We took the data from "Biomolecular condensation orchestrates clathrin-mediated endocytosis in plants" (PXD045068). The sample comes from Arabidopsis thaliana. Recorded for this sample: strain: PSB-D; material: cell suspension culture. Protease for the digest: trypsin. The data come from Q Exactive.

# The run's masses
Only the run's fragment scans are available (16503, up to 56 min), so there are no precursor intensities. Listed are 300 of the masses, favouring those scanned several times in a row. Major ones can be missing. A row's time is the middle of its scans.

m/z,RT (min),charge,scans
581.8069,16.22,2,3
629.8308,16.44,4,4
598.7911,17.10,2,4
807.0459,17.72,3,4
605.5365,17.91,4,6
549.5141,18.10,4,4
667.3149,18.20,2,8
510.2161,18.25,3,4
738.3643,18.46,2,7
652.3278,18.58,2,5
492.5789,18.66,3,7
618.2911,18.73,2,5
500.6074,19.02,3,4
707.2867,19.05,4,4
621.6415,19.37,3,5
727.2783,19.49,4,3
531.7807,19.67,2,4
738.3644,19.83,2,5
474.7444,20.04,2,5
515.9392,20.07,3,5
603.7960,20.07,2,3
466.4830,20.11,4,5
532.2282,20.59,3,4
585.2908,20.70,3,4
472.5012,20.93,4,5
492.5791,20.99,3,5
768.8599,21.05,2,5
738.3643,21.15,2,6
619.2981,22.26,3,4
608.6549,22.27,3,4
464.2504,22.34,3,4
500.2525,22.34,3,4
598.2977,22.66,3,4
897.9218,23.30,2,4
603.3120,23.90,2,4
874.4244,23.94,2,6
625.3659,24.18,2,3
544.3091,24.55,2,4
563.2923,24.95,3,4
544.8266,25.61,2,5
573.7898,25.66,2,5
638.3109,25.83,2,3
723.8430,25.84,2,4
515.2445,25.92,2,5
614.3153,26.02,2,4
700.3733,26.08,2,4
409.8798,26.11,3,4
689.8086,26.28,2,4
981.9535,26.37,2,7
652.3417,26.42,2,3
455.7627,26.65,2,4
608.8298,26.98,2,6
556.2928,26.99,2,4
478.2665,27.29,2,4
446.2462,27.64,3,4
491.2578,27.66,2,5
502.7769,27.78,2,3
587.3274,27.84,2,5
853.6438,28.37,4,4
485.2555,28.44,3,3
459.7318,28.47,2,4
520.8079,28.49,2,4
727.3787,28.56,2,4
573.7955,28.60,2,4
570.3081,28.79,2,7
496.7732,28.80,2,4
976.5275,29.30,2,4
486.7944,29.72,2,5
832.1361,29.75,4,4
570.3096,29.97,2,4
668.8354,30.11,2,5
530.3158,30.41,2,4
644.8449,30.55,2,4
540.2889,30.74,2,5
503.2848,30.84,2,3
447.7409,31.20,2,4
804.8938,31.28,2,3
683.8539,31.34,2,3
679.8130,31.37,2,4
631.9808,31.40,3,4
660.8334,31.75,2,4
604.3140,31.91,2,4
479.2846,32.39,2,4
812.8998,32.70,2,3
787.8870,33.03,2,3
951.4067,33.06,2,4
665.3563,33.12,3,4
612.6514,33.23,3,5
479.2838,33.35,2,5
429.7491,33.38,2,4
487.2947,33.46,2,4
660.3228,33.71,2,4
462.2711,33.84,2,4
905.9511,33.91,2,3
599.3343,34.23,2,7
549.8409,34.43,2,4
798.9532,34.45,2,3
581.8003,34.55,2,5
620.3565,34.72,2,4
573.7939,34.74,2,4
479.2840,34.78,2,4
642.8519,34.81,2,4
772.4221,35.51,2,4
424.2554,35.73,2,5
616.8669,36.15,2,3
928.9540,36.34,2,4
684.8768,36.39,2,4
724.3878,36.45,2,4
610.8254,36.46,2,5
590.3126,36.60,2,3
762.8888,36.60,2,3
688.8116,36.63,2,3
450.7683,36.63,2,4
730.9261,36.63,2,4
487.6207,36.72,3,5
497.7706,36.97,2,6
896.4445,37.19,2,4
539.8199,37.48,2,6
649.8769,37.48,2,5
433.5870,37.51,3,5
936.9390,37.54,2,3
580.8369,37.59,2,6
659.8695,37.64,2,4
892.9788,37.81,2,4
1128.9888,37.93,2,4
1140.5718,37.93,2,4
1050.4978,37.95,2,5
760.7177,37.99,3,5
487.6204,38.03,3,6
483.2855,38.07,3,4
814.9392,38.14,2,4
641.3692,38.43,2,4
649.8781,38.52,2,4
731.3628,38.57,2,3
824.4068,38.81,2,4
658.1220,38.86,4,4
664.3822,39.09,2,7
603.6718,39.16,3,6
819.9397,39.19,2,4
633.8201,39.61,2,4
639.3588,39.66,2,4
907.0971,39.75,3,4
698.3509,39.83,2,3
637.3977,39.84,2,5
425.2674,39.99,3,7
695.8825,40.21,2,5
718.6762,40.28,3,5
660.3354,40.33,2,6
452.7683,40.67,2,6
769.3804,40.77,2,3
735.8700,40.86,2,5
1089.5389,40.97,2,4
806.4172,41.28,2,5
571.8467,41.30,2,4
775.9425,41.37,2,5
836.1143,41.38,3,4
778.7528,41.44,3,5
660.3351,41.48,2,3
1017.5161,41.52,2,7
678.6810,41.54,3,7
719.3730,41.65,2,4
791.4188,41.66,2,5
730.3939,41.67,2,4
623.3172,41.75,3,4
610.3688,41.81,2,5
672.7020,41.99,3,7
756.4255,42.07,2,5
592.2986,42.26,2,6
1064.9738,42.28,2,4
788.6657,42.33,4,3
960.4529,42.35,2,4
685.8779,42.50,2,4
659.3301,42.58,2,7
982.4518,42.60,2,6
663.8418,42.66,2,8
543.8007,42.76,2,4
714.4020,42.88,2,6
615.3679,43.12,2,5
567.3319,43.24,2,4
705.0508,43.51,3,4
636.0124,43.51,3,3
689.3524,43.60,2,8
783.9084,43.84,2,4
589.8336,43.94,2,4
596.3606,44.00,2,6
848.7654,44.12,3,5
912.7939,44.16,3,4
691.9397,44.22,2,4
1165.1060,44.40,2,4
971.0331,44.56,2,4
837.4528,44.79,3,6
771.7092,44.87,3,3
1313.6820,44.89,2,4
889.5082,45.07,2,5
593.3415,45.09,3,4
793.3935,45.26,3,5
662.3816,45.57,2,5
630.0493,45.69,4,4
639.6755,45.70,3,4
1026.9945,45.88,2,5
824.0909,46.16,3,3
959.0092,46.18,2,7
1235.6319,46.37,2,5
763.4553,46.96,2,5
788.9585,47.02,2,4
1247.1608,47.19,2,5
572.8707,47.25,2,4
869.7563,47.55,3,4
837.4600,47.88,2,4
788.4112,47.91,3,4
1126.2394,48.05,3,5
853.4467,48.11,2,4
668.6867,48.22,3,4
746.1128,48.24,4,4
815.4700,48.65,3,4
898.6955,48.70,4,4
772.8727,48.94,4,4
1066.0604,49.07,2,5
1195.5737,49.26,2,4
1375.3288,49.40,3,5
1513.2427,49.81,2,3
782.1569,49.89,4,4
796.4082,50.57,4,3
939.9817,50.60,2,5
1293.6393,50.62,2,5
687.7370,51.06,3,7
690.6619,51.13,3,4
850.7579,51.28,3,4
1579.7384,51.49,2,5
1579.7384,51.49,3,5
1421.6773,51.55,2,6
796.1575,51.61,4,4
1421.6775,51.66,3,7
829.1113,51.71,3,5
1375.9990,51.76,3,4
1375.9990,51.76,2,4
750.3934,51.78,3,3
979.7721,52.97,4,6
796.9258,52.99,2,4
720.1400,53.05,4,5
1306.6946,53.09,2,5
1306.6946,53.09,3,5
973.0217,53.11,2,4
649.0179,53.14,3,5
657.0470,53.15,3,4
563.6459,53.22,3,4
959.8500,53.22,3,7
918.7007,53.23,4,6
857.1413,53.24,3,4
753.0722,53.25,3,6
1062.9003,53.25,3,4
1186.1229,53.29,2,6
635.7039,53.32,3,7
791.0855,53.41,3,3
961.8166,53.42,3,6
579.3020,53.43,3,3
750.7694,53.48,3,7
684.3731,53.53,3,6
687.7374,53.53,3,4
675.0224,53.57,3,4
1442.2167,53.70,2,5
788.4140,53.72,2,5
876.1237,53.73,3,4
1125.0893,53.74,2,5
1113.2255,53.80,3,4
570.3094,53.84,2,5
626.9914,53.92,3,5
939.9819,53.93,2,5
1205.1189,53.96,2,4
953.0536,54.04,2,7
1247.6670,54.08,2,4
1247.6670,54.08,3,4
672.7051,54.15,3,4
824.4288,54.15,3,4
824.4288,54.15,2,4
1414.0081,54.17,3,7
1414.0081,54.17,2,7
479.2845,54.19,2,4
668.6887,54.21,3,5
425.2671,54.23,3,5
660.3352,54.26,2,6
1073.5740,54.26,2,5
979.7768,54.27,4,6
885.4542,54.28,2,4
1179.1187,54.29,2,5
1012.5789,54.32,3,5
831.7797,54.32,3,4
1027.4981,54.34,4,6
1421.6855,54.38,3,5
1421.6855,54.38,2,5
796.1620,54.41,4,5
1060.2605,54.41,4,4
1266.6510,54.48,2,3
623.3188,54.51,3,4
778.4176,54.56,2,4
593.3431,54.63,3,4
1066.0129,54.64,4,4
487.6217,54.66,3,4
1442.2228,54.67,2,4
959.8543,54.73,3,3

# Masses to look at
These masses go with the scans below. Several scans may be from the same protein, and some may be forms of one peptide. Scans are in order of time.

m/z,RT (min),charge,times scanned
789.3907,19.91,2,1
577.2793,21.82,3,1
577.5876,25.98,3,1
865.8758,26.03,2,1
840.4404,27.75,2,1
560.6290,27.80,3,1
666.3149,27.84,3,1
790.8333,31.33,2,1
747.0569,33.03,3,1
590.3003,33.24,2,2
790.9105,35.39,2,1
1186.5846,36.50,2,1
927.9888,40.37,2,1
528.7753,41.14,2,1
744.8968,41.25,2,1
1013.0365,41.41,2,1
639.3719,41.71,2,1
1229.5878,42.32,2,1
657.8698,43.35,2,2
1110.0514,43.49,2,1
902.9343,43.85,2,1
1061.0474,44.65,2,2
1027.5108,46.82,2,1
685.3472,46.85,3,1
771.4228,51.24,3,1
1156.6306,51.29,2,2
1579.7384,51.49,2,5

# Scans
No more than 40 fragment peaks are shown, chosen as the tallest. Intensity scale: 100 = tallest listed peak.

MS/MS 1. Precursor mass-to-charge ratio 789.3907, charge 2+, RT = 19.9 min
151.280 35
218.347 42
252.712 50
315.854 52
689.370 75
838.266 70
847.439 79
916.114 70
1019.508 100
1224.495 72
Best candidate: VSDKETASASGEVAAR
Confidence: 60%
Protein: T25K16.12 (Q9MAM2), if the peptide is right
Peak assignments:
689.370 → y7+
847.439 → y9+ +SA
1019.508 → y11+ +TA

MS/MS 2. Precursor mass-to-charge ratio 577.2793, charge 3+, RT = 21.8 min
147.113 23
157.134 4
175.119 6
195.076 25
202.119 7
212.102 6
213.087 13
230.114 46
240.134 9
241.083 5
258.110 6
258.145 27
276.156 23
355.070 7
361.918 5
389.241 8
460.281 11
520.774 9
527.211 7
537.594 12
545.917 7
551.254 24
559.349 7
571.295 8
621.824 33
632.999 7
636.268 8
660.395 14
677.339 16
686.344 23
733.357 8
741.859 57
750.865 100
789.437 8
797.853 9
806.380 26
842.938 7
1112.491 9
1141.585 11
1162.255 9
Best candidate: TQEETTNHETVAIEK
Confidence: 99%
Protein: Alpha-taxilin-like protein (At5g50840, F4KAG0)
Peak assignments:
147.113 → y1+ +K
276.156 → y2+ +E
389.241 → y3+ +I
460.281 → y4+ +A
559.349 → y5+ +V
660.395 → y6+ +T
789.437 → y7+ +E
520.774 → y9++ +NH
1141.585 → y10+ +T
571.295 → y10++
621.824 → y11++ +T
686.344 → y12++ +E
750.865 → y13++ +E
230.114 → b2+ +TQ
258.145 → y2-H2O+
677.339 → y12-H2O++
741.859 → y13-H2O++
806.380 → y14-NH3++
212.102 → b2-H2O+
213.087 → b2-NH3+
527.211 → b9-NH3++
202.119 → a2+
258.110 → internal-QE

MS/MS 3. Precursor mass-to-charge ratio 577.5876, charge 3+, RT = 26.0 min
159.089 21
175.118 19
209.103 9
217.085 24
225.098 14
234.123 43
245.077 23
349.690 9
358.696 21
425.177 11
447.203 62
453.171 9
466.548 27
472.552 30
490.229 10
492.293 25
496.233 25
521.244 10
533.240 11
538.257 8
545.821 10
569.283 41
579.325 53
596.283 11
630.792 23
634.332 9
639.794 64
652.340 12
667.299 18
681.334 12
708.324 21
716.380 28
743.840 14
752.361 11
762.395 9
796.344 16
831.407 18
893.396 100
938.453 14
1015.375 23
Best candidate: DEAHSSSWDHSAFVR
Confidence: 99%
Protein: Probable clathrin assembly protein At4g32285 (At4g32285, Q8S9J8) (or a close relative)
Peak assignments:
175.118 → y1+ +R
492.293 → y4+ +AFV
579.325 → y5+ +S
716.380 → y6+ +H
358.696 → y6++
831.407 → y7+ +D
596.283 → y10++ +SSW
639.794 → y11++ +S
708.324 → y12++ +H
472.552 → y12+++
743.840 → y13++ +A
496.233 → y13+++
245.077 → b2+ +DE
453.171 → b4+ +AH
1015.375 → b9+
349.690 → y6-H2O++
630.792 → y11-H2O++
217.085 → a2+
425.177 → a4+
209.103 → internal-AH
225.098 → internal-HS
159.089 → immonium W

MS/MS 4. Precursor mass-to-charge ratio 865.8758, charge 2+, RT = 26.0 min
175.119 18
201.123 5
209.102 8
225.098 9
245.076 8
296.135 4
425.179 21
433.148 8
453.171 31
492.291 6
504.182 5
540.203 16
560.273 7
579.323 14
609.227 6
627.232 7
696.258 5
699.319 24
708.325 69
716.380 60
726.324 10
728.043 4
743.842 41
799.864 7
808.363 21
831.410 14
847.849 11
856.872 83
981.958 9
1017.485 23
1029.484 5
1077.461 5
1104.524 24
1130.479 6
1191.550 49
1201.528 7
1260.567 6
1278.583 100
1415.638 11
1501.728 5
Same neutral mass as scan 3, at another charge and at about the same time. The peaks in common include that scan's b4+, y1+, y4+, y5+, y6+, y7+, y12++ and y13++.
Best candidate: DEAHSSSWDHSAFVR
Confidence: 99%
Protein: Probable clathrin assembly protein At4g32285 (At4g32285, Q8S9J8) (or a close relative)
Peak assignments:
175.119 → y1+ +R
492.291 → y4+ +AFV
579.323 → y5+ +S
716.380 → y6+ +H
831.410 → y7+ +D
1017.485 → y8+ +W
1104.524 → y9+ +S
1191.550 → y10+ +S
1278.583 → y11+ +S
1415.638 → y12+ +H
708.325 → y12++
743.842 → y13++ +A
808.363 → y14++ +E
245.076 → b2+ +DE
453.171 → b4+ +AH
540.203 → b5+ +S
627.232 → b6+ +S
1260.567 → y11-H2O+
699.319 → y12-H2O++
609.227 → b6-H2O+
696.258 → b7-H2O+
425.179 → a4+
856.872 → precursor-H2O++
209.102 → internal-AH
225.098 → internal-HS
296.135 → internal-AHS

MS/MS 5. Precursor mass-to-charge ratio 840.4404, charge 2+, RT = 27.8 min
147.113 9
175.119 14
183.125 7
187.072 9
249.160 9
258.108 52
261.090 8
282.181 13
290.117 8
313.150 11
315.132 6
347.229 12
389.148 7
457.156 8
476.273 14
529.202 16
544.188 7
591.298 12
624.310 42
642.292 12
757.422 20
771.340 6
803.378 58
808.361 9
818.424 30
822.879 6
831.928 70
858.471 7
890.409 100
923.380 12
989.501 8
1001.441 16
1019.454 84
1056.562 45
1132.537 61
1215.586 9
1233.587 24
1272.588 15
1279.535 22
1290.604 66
Best candidate: RAPTTVLTTDTSNFR
Confidence: 60%
Protein: hypothetical protein (AT9943_LOCUS23111, A0A7G2FQ40), if the peptide is right
Peak assignments:
175.119 → y1+ +R
624.310 → y5+
1056.562 → b10+
831.928 → precursor-NH3++

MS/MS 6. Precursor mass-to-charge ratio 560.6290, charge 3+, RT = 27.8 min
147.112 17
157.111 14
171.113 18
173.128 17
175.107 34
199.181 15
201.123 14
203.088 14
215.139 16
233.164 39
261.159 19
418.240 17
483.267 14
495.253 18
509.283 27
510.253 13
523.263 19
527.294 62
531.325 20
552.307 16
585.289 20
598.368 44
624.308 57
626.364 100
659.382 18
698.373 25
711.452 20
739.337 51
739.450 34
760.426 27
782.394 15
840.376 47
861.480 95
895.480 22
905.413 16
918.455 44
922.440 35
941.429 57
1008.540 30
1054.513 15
Best candidate: RAPTTVLTTDTSNFR
Confidence: 99%
Protein: hypothetical protein (AT9943_LOCUS23111, A0A7G2FQ40)
Peak assignments:
523.263 → y4+
624.308 → y5+ +T
739.337 → y6+ +D
840.376 → y7+ +T
941.429 → y8+ +T
1054.513 → y9+ +L
527.294 → b5+
626.364 → b6+ +V
739.450 → b7+ +L
509.283 → b5-H2O+
598.368 → a6+
711.452 → a7+

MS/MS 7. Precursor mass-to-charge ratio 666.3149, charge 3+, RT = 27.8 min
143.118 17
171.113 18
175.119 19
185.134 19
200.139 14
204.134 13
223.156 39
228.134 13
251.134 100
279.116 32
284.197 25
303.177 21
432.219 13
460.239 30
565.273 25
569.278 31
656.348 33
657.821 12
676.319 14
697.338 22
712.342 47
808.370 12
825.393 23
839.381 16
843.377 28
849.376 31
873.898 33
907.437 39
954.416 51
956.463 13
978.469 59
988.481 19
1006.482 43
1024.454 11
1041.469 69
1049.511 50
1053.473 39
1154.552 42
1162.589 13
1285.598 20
Best candidate: HLADQFMLSEQQHEQR
Confidence: 99%
Protein: Alpha-taxilin-like protein (At5g50840, F4KAG0)
Peak assignments:
175.119 → y1+ +R
303.177 → y2+ +Q
432.219 → y3+ +E
569.278 → y4+ +H
697.338 → y5+ +Q
825.393 → y6+ +Q
1041.469 → y8+ +SE
1154.552 → y9+ +L
1285.598 → y10+ +M
873.898 → y14++
565.273 → b5+
712.342 → b6+ +F
843.377 → b7+ +M
956.463 → b8+ +L
808.370 → y6-NH3+
223.156 → a2+
279.116 → internal-FM
Apparently also in the isolation window: GILAADESTGTIGK, charge 2, m/z 666.85; its peaks: b2+ 171.113, y2+ 204.134, b3+ 284.197, y9+ 907.437, y10+ 978.469, y11+ 1049.511, y12+ 1162.589

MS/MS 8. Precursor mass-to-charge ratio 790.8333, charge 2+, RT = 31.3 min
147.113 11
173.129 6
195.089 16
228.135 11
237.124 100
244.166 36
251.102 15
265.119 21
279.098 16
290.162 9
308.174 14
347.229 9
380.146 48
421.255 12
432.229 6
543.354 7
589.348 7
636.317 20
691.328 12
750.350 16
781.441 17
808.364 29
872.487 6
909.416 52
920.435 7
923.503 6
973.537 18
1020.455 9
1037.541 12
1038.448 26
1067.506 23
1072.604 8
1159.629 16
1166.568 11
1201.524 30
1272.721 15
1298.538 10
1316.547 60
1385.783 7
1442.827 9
Best candidate: TYDYETGN(deam)GFGMPK
Confidence: 95%
Protein: Probable clathrin assembly protein At4g32285 (At4g32285, Q8S9J8)
Peak assignments:
147.113 → y1+ +K
244.166 → y2+ +P
432.229 → y4+ +GM
636.317 → y6+ +GF
808.364 → y8+ +GN(deam)
909.416 → y9+ +T
1201.524 → y11+ +YE
1316.547 → y12+ +D
265.119 → b2+ +TY
380.146 → b3+ +D
1020.455 → y10-H2O+
1298.538 → y12-H2O+
237.124 → a2+
251.102 → internal-YD-CO
279.098 → internal-YD

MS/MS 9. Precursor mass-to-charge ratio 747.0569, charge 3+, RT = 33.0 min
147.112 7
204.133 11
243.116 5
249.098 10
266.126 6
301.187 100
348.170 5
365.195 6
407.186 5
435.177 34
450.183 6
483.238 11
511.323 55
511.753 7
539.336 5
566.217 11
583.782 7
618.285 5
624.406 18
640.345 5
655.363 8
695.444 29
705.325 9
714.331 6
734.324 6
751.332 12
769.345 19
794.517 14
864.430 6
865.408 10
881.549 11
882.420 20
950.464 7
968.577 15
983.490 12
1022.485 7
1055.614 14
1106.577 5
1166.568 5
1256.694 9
Best candidate: QHVSTSELTGGSSSSVALPLPGK
Confidence: 99%
Protein: Probable clathrin assembly protein At4g32285 (At4g32285, Q8S9J8)
Peak assignments:
147.112 → y1+ +K
204.133 → y2+ +G
301.187 → y3+ +P
511.323 → y5+ +PL
624.406 → y6+ +L
695.444 → y7+ +A
794.517 → y8+ +V
881.549 → y9+ +S
968.577 → y10+ +S
1055.614 → y11+ +S
1256.694 → y14+ +GGS
266.126 → b2+ +QH
365.195 → b3+ +V
769.345 → b7+
882.420 → b8+ +L
983.490 → b9+ +T
249.098 → b2-NH3+
348.170 → b3-NH3+
751.332 → b7-H2O+
864.430 → b8-H2O+
865.408 → b8-NH3+
483.238 → b9-H2O++
1022.485 → b10-H2O+
511.753 → b10-H2O++
583.782 → b12-H2O++
714.331 → b15-H2O++

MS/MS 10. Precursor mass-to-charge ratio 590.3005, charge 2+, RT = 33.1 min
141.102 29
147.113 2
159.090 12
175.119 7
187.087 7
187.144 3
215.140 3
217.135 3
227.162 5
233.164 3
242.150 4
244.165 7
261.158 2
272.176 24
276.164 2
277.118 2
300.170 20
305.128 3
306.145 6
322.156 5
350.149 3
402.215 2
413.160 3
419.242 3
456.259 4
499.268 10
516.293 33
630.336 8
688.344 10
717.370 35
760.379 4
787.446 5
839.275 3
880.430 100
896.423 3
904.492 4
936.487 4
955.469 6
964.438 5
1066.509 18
Best candidate: not identified

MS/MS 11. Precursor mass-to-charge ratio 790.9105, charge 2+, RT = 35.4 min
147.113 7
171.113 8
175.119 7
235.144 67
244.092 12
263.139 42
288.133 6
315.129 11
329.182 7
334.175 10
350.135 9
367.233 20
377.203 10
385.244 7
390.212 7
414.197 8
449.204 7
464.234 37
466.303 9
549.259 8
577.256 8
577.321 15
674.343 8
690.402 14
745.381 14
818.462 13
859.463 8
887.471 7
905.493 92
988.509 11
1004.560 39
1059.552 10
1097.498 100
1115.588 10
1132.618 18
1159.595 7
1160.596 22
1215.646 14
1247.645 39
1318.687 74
Best candidate: VYADQVSQLLSTEK
Confidence: 99%
Protein: Alpha-taxilin-like protein (At5g50840, F4KAG0)
Peak assignments:
147.113 → y1+ +K
377.203 → y3+ +TE
464.234 → y4+ +S
577.321 → y5+ +L
690.402 → y6+ +L
818.462 → y7+ +Q
905.493 → y8+ +S
1004.560 → y9+ +V
1132.618 → y10+ +Q
1247.645 → y11+ +D
1318.687 → y12+ +A
263.139 → b2+ +VY
334.175 → b3+ +A
449.204 → b4+ +D
577.256 → b5+ +Q
1115.588 → y10-NH3+
235.144 → a2+
244.092 → internal-DQ
315.129 → internal-ADQ
329.182 → internal-SQL
350.135 → internal-YAD
414.197 → internal-ADQV

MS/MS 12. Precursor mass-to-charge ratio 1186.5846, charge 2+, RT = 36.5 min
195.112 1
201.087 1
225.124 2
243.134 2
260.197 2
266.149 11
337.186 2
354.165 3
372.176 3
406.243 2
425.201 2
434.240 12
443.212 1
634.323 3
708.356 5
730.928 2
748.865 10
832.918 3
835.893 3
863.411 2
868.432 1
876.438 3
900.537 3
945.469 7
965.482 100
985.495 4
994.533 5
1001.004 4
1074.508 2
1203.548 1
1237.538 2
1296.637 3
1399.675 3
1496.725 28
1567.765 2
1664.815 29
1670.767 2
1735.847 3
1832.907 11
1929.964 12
Best candidate: EIEAPPAPAPPVEEPVDMNEIK
Confidence: 99%
Protein: Probable clathrin assembly protein At4g32285 (At4g32285, Q8S9J8)
Peak assignments:
260.197 → y2+ +IK
634.323 → y5+ +MNE
945.469 → y8+ +PVD
1074.508 → y9+ +E
1203.548 → y10+ +E
1399.675 → y12+ +PV
1496.725 → y13+ +P
748.865 → y13++
1567.765 → y14+ +A
1664.815 → y15+ +P
832.918 → y15++
1735.847 → y16+ +A
868.432 → y16++
1832.907 → y17+ +P
1929.964 → y18+ +P
965.482 → y18++
1001.004 → y19++ +A
243.134 → b2+ +EI
372.176 → b3+ +E
443.212 → b4+ +A
708.356 → b7+ +PPA
876.438 → b9+ +PA
225.124 → b2-H2O+
354.165 → b3-H2O+
425.201 → b4-H2O+
195.112 → internal-PP
201.087 → internal-EA
266.149 → internal-APP
337.186 → internal-APPA
434.240 → internal-PPAPA

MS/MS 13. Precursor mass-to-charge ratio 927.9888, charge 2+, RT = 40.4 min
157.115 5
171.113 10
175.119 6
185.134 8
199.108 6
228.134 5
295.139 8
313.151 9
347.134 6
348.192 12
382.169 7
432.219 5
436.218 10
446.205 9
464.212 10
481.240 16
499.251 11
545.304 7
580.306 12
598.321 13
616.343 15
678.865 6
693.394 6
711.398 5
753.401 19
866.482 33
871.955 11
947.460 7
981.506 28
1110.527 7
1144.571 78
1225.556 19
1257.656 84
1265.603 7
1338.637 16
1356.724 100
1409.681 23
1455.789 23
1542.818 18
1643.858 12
Best candidate: GGPTSVVIYDIHALQER
Confidence: 99%
Protein: Ribose-phosphate pyrophosphokinase 4 (PRS4, Q680A5)
Peak assignments:
175.119 → y1+ +R
432.219 → y3+ +QE
545.304 → y4+ +L
616.343 → y5+ +A
753.401 → y6+ +H
866.482 → y7+ +I
981.506 → y8+ +D
1144.571 → y9+ +Y
1257.656 → y10+ +I
1356.724 → y11+ +V
678.865 → y11++
1455.789 → y12+ +V
1542.818 → y13+ +S
1643.858 → y14+ +T
313.151 → b4+
499.251 → b6+ +SV
598.321 → b7+ +V
711.398 → b8+ +I
295.139 → b4-H2O+
382.169 → b5-H2O+
481.240 → b6-H2O+
580.306 → b7-H2O+
693.394 → b8-H2O+
171.113 → internal-PT-CO
199.108 → internal-PT

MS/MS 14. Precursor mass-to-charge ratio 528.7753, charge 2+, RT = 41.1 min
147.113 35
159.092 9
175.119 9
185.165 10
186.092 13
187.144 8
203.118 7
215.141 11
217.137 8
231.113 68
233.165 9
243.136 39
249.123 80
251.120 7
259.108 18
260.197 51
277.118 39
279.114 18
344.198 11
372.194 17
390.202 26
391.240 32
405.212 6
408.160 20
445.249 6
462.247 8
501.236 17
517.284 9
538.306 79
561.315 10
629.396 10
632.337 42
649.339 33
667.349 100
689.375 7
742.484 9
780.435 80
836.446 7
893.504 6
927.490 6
Best candidate: EFLEFMLK
Confidence: 99%
Protein: Alpha-taxilin-like protein (At5g50840, F4KAG0)
Peak assignments:
147.113 → y1+ +K
260.197 → y2+ +L
391.240 → y3+ +M
538.306 → y4+ +F
667.349 → y5+ +E
780.435 → y6+ +L
277.118 → b2+ +EF
390.202 → b3+ +L
649.339 → y5-H2O+
259.108 → b2-H2O+
372.194 → b3-H2O+
501.236 → b4-H2O+
249.123 → a2+
215.141 → internal-LE-CO
243.136 → internal-LE
251.120 → internal-FM-CO
279.114 → internal-FM
408.160 → internal-EFM

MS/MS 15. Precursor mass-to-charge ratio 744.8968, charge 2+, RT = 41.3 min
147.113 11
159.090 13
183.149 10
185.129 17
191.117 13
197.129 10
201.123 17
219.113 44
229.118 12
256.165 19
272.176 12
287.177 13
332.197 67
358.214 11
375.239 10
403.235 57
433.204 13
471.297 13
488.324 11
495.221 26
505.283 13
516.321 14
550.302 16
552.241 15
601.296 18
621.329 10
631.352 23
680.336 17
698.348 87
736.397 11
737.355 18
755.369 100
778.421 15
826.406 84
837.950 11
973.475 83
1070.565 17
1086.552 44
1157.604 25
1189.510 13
Best candidate: FALALFAGPPANN(deam)GK
Confidence: 80%
Other possibilities: FALALFAGPPAN(deam)NGK - 20%
Protein: Probable clathrin assembly protein At4g32285 (At4g32285, Q8S9J8)
Peak assignments under the best match:
147.113 → y1+ +K
433.204 → y4+ +NN(deam)G
601.296 → y6+ +PA
698.348 → y7+ +P
755.369 → y8+ +G
826.406 → y9+ +A
973.475 → y10+ +F
1086.552 → y11+ +L
1157.604 → y12+ +A
219.113 → b2+ +FA
332.197 → b3+ +L
403.235 → b4+ +A
516.321 → b5+ +L
191.117 → a2+
375.239 → a4+
488.324 → a5+
185.129 → internal-AL
256.165 → internal-ALA
495.221 → internal-PPANN(deam)
552.241 → internal-PPANN(deam)G

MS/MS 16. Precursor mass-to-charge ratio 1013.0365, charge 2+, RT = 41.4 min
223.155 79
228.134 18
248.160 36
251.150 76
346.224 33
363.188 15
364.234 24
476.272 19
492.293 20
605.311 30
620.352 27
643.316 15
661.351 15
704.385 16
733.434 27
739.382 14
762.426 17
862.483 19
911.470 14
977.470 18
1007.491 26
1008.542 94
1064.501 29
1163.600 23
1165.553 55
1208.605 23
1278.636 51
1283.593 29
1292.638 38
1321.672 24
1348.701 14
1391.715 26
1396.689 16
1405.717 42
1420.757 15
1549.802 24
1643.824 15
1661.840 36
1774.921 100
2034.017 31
Best candidate: HILQQLETMNIVELDTK
Confidence: 99%
Protein: Small ribosomal subunit protein eS19z (RPS19A, Q9SGA6)
Peak assignments:
248.160 → y2+ +TK
363.188 → y3+ +D
476.272 → y4+ +L
605.311 → y5+ +E
704.385 → y6+ +V
1163.600 → y10+
1292.638 → y11+ +E
1405.717 → y12+ +L
1661.840 → y14+ +QQ
1774.921 → y15+ +L
251.150 → b2+ +HI
364.234 → b3+ +L
492.293 → b4+ +Q
620.352 → b5+ +Q
733.434 → b6+ +L
862.483 → b7+ +E
1208.605 → b10+ +TMN
661.351 → b11++ +I
1420.757 → b12+ +V
1549.802 → b13+ +E
1643.824 → y14-H2O+
346.224 → b3-H2O+
223.155 → a2+
228.134 → internal-NI

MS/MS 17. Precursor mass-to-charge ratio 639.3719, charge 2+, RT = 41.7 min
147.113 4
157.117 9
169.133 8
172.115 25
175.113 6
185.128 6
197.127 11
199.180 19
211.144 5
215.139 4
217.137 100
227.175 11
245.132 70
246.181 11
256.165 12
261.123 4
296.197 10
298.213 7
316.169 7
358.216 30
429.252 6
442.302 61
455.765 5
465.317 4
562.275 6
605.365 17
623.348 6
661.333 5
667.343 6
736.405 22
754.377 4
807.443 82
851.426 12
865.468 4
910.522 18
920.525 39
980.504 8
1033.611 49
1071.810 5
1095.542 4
Best candidate: MILIAMYPVVK
Confidence: 99%
Protein: Probable clathrin assembly protein At4g32285 (At4g32285, Q8S9J8)
Peak assignments:
147.113 → y1+ +K
246.181 → y2+ +V
442.302 → y4+ +PV
605.365 → y5+ +Y
736.405 → y6+ +M
807.443 → y7+ +A
920.525 → y8+ +I
1033.611 → y9+ +L
245.132 → b2+ +MI
358.216 → b3+ +L
217.137 → a2+
169.133 → internal-PV-CO
185.128 → internal-IA
197.127 → internal-PV
199.180 → internal-IL-CO
227.175 → internal-IL
261.123 → internal-YP
296.197 → internal-PVV
298.213 → internal-LIA
316.169 → internal-IAM
429.252 → internal-LIAM

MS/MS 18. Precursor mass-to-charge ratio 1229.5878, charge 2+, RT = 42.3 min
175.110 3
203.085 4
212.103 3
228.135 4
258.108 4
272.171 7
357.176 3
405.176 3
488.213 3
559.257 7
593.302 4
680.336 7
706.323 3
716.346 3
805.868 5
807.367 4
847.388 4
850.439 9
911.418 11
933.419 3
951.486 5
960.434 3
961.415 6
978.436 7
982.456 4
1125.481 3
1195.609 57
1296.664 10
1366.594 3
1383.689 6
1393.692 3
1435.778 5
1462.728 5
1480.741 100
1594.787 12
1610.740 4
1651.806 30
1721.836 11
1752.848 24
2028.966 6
Best candidate: AMVQEFTGNPSTPFTGLSSSFPR
Confidence: 99%
Protein: hypothetical protein (AT9943_LOCUS23111, A0A7G2FQ40)
Peak assignments:
272.171 → y2+ +PR
593.302 → y5+ +SSF
680.336 → y6+ +S
850.439 → y8+ +GL
951.486 → y9+ +T
1195.609 → y11+ +PF
1296.664 → y12+ +T
1383.689 → y13+ +S
1480.741 → y14+ +P
1594.787 → y15+ +N
1651.806 → y16+ +G
1752.848 → y17+ +T
2028.966 → y19+ +EF
203.085 → b2+ +AM
559.257 → b5+ +VQE
706.323 → b6+ +F
807.367 → b7+ +T
978.436 → b9+ +GN
1462.728 → y14-H2O+
960.434 → b9-H2O+
961.415 → b9-NH3+
212.103 → internal-NP
228.135 → internal-VQ
258.108 → internal-QE
357.176 → internal-VQE
405.176 → internal-QEF

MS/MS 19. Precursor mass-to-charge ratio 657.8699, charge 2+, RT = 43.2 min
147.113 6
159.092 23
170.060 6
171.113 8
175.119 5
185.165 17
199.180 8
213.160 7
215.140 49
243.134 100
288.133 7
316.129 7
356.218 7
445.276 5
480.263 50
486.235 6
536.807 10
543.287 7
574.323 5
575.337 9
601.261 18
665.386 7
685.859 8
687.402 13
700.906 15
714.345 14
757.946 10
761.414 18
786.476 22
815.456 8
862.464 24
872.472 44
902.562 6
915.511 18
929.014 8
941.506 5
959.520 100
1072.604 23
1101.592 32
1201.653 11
Best candidate: IELPTWTDIVK
Confidence: 99%
Protein: Small ribosomal subunit protein eS19z (RPS19A, Q9SGA6)
Peak assignments:
147.113 → y1+ +K
575.337 → y5+
761.414 → y6+ +W
862.464 → y7+ +T
959.520 → y8+ +P
480.263 → y8++
1072.604 → y9+ +L
536.807 → y9++
1201.653 → y10+ +E
243.134 → b2+ +IE
356.218 → b3+ +L
941.506 → y8-H2O+
215.140 → a2+
185.165 → internal-IV-CO
213.160 → internal-IV
288.133 → internal-TW
486.235 → internal-PTWT
601.261 → internal-PTWTD
714.345 → internal-PTWTDI
159.092 → immonium W

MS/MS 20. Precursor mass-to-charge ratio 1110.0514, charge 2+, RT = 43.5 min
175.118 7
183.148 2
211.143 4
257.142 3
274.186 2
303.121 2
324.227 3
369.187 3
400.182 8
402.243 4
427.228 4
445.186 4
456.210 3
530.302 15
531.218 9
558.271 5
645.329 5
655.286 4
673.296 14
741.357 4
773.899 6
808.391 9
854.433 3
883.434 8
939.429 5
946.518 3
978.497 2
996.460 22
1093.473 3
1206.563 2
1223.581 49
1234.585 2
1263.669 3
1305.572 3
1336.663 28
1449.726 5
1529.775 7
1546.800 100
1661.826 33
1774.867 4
Best candidate: AAMGGGLDPLLLNGMYDQGAVR
Confidence: 99%
Protein: Probable clathrin assembly protein At4g32285 (At4g32285, Q8S9J8)
Peak assignments:
175.118 → y1+ +R
274.186 → y2+ +V
402.243 → y4+ +GA
530.302 → y5+ +Q
645.329 → y6+ +D
808.391 → y7+ +Y
939.429 → y8+ +M
996.460 → y9+ +G
1223.581 → y11+ +LN
1336.663 → y12+ +L
1546.800 → y14+ +PL
773.899 → y14++
1661.826 → y15+ +D
445.186 → b6+
558.271 → b7+ +L
673.296 → b8+ +D
883.434 → b10+ +PL
1093.473 → y10-NH3+
1206.563 → y11-NH3+
1529.775 → y14-NH3+
655.286 → b8-H2O+
978.497 → b11-H2O+
183.148 → internal-PL-CO
211.143 → internal-PL
324.227 → internal-PLL

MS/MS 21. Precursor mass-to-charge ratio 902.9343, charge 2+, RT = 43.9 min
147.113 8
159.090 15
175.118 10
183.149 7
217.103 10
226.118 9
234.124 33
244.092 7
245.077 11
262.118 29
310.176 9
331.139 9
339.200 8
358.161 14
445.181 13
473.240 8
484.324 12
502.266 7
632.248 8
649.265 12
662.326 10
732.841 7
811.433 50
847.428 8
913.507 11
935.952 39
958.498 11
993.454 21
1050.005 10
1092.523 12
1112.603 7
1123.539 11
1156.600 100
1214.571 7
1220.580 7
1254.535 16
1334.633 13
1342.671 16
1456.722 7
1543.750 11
Best candidate: NFSNWPTFPQLYYK
Confidence: 99%
Protein: Monothiol glutaredoxin-S17 (GRXS17, Q9ZPH2)
Peak assignments:
147.113 → y1+ +K
310.176 → y2+ +Y
473.240 → y3+ +Y
811.433 → y6+ +PQL
958.498 → y7+ +F
1156.600 → y9+ +PT
1342.671 → y10+ +W
1456.722 → y11+ +N
1543.750 → y12+ +S
262.118 → b2+ +NF
649.265 → b5+ +SNW
331.139 → b3-H2O+
445.181 → b4-H2O+
632.248 → b5-NH3+
234.124 → a2+
226.118 → internal-PQ
339.200 → internal-PQL
502.266 → internal-PQLY
159.090 → immonium W

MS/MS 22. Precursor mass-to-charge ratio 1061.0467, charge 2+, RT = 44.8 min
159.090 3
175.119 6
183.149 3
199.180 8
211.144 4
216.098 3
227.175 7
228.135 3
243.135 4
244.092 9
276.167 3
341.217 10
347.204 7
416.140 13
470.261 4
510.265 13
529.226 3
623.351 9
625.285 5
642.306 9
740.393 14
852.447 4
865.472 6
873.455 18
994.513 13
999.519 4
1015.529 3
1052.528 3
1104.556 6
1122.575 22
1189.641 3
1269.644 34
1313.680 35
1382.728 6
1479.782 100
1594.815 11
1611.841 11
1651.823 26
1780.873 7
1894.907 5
Best candidate: LLNEGDPLFQEEILYATR
Confidence: 99%
Protein: Probable clathrin assembly protein At4g32285 (At4g32285, Q8S9J8)
Peak assignments:
175.119 → y1+ +R
276.167 → y2+ +T
347.204 → y3+ +A
510.265 → y4+ +Y
623.351 → y5+ +L
865.472 → y7+ +EI
994.513 → y8+ +E
1122.575 → y9+ +Q
1269.644 → y10+ +F
1382.728 → y11+ +L
1479.782 → y12+ +P
740.393 → y12++
1594.815 → y13+ +D
1651.823 → y14+ +G
1780.873 → y15+ +E
1894.907 → y16+ +N
227.175 → b2+ +LL
341.217 → b3+ +N
470.261 → b4+ +E
642.306 → b6+ +GD
852.447 → b8+ +PL
999.519 → b9+ +F
1611.841 → b14+
1104.556 → y9-H2O+
625.285 → b6-NH3+
199.180 → a2+
1052.528 → precursor-NH3++
183.149 → internal-PL-CO
211.144 → internal-PL
216.098 → internal-NE-CO
228.135 → internal-LN
243.135 → internal-EI
244.092 → internal-NE
416.140 → internal-NEGD

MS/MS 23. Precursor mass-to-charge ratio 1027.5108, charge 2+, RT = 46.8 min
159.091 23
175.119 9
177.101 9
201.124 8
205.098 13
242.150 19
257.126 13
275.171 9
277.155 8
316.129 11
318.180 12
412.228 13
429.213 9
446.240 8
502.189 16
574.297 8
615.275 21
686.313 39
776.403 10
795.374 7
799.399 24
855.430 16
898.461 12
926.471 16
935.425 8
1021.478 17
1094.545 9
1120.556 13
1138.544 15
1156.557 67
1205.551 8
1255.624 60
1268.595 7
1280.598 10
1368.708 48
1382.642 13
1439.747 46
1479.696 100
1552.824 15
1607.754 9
Best candidate: ADWELALVETASNLEHQK
Confidence: 99%
Protein: Probable clathrin assembly protein At4g32285 (At4g32285, Q8S9J8)
Peak assignments:
275.171 → y2+ +QK
412.228 → y3+ +H
855.430 → y7+
926.471 → y8+ +A
1156.557 → y10+ +ET
1255.624 → y11+ +V
1368.708 → y12+ +L
1439.747 → y13+ +A
1552.824 → y14+ +L
502.189 → b4+
615.275 → b5+ +L
686.313 → b6+ +A
799.399 → b7+ +L
898.461 → b8+ +V
1138.544 → y10-H2O+
1382.642 → b13-H2O+
316.129 → internal-WE
429.213 → internal-WEL
159.091 → immonium W
Apparently also in the isolation window: GFLQQPDFVNMMQEIQK, charge 2, m/z 1026.99; its peaks: b2+ 205.098, b3+ 318.180, b4+ 446.240, b5+ 574.297, y8+ 1021.478, y12+ 1479.696, y13+ 1607.754

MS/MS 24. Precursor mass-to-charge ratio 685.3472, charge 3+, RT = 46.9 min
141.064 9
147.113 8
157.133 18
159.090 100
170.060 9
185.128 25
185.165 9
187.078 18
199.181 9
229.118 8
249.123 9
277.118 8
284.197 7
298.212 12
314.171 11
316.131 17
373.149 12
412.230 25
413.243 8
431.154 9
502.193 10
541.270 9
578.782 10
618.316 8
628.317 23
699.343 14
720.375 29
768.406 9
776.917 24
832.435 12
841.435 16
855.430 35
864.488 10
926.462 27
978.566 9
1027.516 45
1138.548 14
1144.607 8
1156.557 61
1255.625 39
Same neutral mass as scan 23, at another charge and at about the same time. Recurring here: scan 23's b4+, y3+, y7+, y8+, y10+ and y11+.
Best candidate: ADWELALVETASNLEHQK
Confidence: 99%
Protein: Probable clathrin assembly protein At4g32285 (At4g32285, Q8S9J8)
Peak assignments:
147.113 → y1+ +K
412.230 → y3+ +HQ
541.270 → y4+ +E
768.406 → y6+ +NL
855.430 → y7+ +S
926.462 → y8+ +A
1156.557 → y10+ +ET
578.782 → y10++
1255.625 → y11+ +V
628.317 → y11++
720.375 → y13++ +AL
776.917 → y14++ +L
841.435 → y15++ +E
373.149 → b3+ +ADW
502.193 → b4+ +E
1027.516 → b9+
1138.548 → y10-H2O+
832.435 → y15-H2O++
157.133 → internal-LA-CO
185.128 → internal-LA
229.118 → internal-VE
284.197 → internal-ALV
298.212 → internal-LAL
314.171 → internal-ELA
316.131 → internal-WE
431.154 → internal-DWE
159.090 → immonium W

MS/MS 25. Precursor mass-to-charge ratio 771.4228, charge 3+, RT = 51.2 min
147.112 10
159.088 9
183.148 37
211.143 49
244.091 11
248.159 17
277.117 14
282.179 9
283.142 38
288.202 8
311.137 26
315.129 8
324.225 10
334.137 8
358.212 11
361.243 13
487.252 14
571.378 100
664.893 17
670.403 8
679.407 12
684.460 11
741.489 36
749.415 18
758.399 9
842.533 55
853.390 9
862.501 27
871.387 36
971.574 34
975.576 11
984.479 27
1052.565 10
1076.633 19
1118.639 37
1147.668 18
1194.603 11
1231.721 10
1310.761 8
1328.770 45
Best candidate: FYFADQVLPLFETGIPLLTK
Confidence: 99%
Protein: Ribose-phosphate pyrophosphokinase 4 (PRS4, Q680A5)
Peak assignments:
147.112 → y1+ +K
248.159 → y2+ +T
361.243 → y3+ +L
571.378 → y5+ +PL
684.460 → y6+ +I
741.489 → y7+ +G
842.533 → y8+ +T
971.574 → y9+ +E
1118.639 → y10+ +F
1231.721 → y11+ +L
1328.770 → y12+ +P
664.893 → y12++
311.137 → b2+ +FY
871.387 → b7+
984.479 → b8+ +L
1194.603 → b10+ +PL
1310.761 → y12-H2O+
853.390 → b7-H2O+
283.142 → a2+
183.148 → internal-LP-CO
211.143 → internal-LP
244.091 → internal-DQ
277.117 → internal-FE
315.129 → internal-ADQ
324.225 → internal-LPL
334.137 → internal-FAD
358.212 → internal-PLF
487.252 → internal-PLFE

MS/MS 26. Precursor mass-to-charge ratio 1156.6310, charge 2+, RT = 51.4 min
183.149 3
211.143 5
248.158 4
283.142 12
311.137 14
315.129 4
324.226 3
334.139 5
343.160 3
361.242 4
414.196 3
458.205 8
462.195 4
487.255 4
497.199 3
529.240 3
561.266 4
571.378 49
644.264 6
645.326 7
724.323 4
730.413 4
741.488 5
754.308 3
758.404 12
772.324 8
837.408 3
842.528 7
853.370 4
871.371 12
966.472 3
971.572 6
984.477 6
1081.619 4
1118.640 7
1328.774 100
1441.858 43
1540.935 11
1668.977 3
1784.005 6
The same neutral mass as scan 25, in a different charge state and at about the same time. Recurring here: scan 25's y2+, y3+, y5+, y7+, y8+, y9+, y10+ and y12+.
Best candidate: FYFADQVLPLFETGIPLLTK
Confidence: 99%
Protein: Ribose-phosphate pyrophosphokinase 4 (PRS4, Q680A5)
Peak assignments:
248.158 → y2+ +TK
361.242 → y3+ +L
571.378 → y5+ +PL
741.488 → y7+ +GI
842.528 → y8+ +T
971.572 → y9+ +E
1118.640 → y10+ +F
1328.774 → y12+ +PL
1441.858 → y13+ +L
1540.935 → y14+ +V
1668.977 → y15+ +Q
1784.005 → y16+ +D
311.137 → b2+ +FY
458.205 → b3+ +F
529.240 → b4+ +A
644.264 → b5+ +D
772.324 → b6+ +Q
984.477 → b8+ +VL
754.308 → b6-H2O+
966.472 → b8-H2O+
283.142 → a2+
183.149 → internal-LP-CO
211.143 → internal-LP
315.129 → internal-ADQ
324.226 → internal-LPL
334.139 → internal-FAD
343.160 → internal-DQV
414.196 → internal-ADQV
462.195 → internal-FADQ
487.255 → internal-PLFE
497.199 → internal-YFAD

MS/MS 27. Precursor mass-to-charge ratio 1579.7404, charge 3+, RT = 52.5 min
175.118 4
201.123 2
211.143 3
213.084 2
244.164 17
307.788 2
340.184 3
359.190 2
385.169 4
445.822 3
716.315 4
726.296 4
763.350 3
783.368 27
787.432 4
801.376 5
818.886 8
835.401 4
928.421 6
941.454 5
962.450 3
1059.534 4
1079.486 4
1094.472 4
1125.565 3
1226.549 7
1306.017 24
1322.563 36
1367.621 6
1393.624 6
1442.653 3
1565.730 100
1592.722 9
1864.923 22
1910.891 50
Best candidate: no reliable match

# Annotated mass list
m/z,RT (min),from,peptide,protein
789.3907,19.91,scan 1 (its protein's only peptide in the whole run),VSDKETASASGEVAAR (uncertain),"T25K16.12 (Q9MAM2), if the peptide is right (rests on one peptide)"
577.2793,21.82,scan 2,TQEETTNHETVAIEK,Alpha-taxilin-like protein (F4KAG0)
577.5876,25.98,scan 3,DEAHSSSWDHSAFVR,At4g32285 (or a close relative)
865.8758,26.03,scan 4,DEAHSSSWDHSAFVR,At4g32285 (or a close relative)
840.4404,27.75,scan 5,RAPTTVLTTDTSNFR (uncertain),"hypothetical protein (A0A7G2FQ40), if the peptide is right"
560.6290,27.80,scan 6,RAPTTVLTTDTSNFR,hypothetical protein (A0A7G2FQ40)
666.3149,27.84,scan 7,HLADQFMLSEQQHEQR,Alpha-taxilin-like protein (F4KAG0)
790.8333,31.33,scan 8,TYDYETGN(deam)GFGMPK,At4g32285
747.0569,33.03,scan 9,QHVSTSELTGGSSSSVALPLPGK,At4g32285
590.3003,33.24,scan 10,not assigned,-
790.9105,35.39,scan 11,VYADQVSQLLSTEK,Alpha-taxilin-like protein (F4KAG0)
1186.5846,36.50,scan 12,EIEAPPAPAPPVEEPVDMNEIK,At4g32285
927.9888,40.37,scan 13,GGPTSVVIYDIHALQER,PRS4
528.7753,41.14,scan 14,EFLEFMLK,Alpha-taxilin-like protein (F4KAG0)
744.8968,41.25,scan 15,FALALFAGPPANN(deam)GK (site uncertain),At4g32285
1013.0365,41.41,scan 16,HILQQLETMNIVELDTK,RPS19A
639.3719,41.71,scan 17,MILIAMYPVVK,At4g32285
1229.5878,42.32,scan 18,AMVQEFTGNPSTPFTGLSSSFPR,hypothetical protein (A0A7G2FQ40)
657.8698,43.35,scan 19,IELPTWTDIVK,RPS19A
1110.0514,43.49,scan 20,AAMGGGLDPLLLNGMYDQGAVR,At4g32285
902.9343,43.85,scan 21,NFSNWPTFPQLYYK,GRXS17
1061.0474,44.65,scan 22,LLNEGDPLFQEEILYATR,At4g32285
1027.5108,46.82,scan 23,ADWELALVETASNLEHQK,At4g32285
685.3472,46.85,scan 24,ADWELALVETASNLEHQK,At4g32285
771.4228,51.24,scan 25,FYFADQVLPLFETGIPLLTK,PRS4
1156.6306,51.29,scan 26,FYFADQVLPLFETGIPLLTK,PRS4
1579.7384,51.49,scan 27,not assigned,-

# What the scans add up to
- Scans 2, 7, 11 and 14: 4 peptides of Alpha-taxilin-like protein (At5g50840, F4KAG0). These scans cover residues 33-47, 140-147, 235-250 and 281-294 of its 405 residues.
- Scans 3, 4, 8, 9, 12, 15, 17, 20, 22, 23 and 24: 9 peptides of Probable clathrin assembly protein At4g32285 (At4g32285, Q8S9J8). These scans cover residues 95-112, 125-139, 190-203, 262-272, 367-388, 434-448 and 472-534 of its 635 residues. 1 of the peptides could also come from a close relative.
- Scans 6 and 18: 2 peptides of hypothetical protein (AT9943_LOCUS23111, A0A7G2FQ40). These scans cover residues 148-185 of its 364 residues. Scan 5 may belong here too.
- Scans 13, 25 and 26: 2 peptides of Ribose-phosphate pyrophosphokinase 4 (PRS4, Q680A5). These scans cover residues 149-185 of its 337 residues.
- Scans 16 and 19: 2 peptides of Small ribosomal subunit protein eS19z (RPS19A, Q9SGA6). These scans cover residues 29-39 and 103-119 of its 143 residues.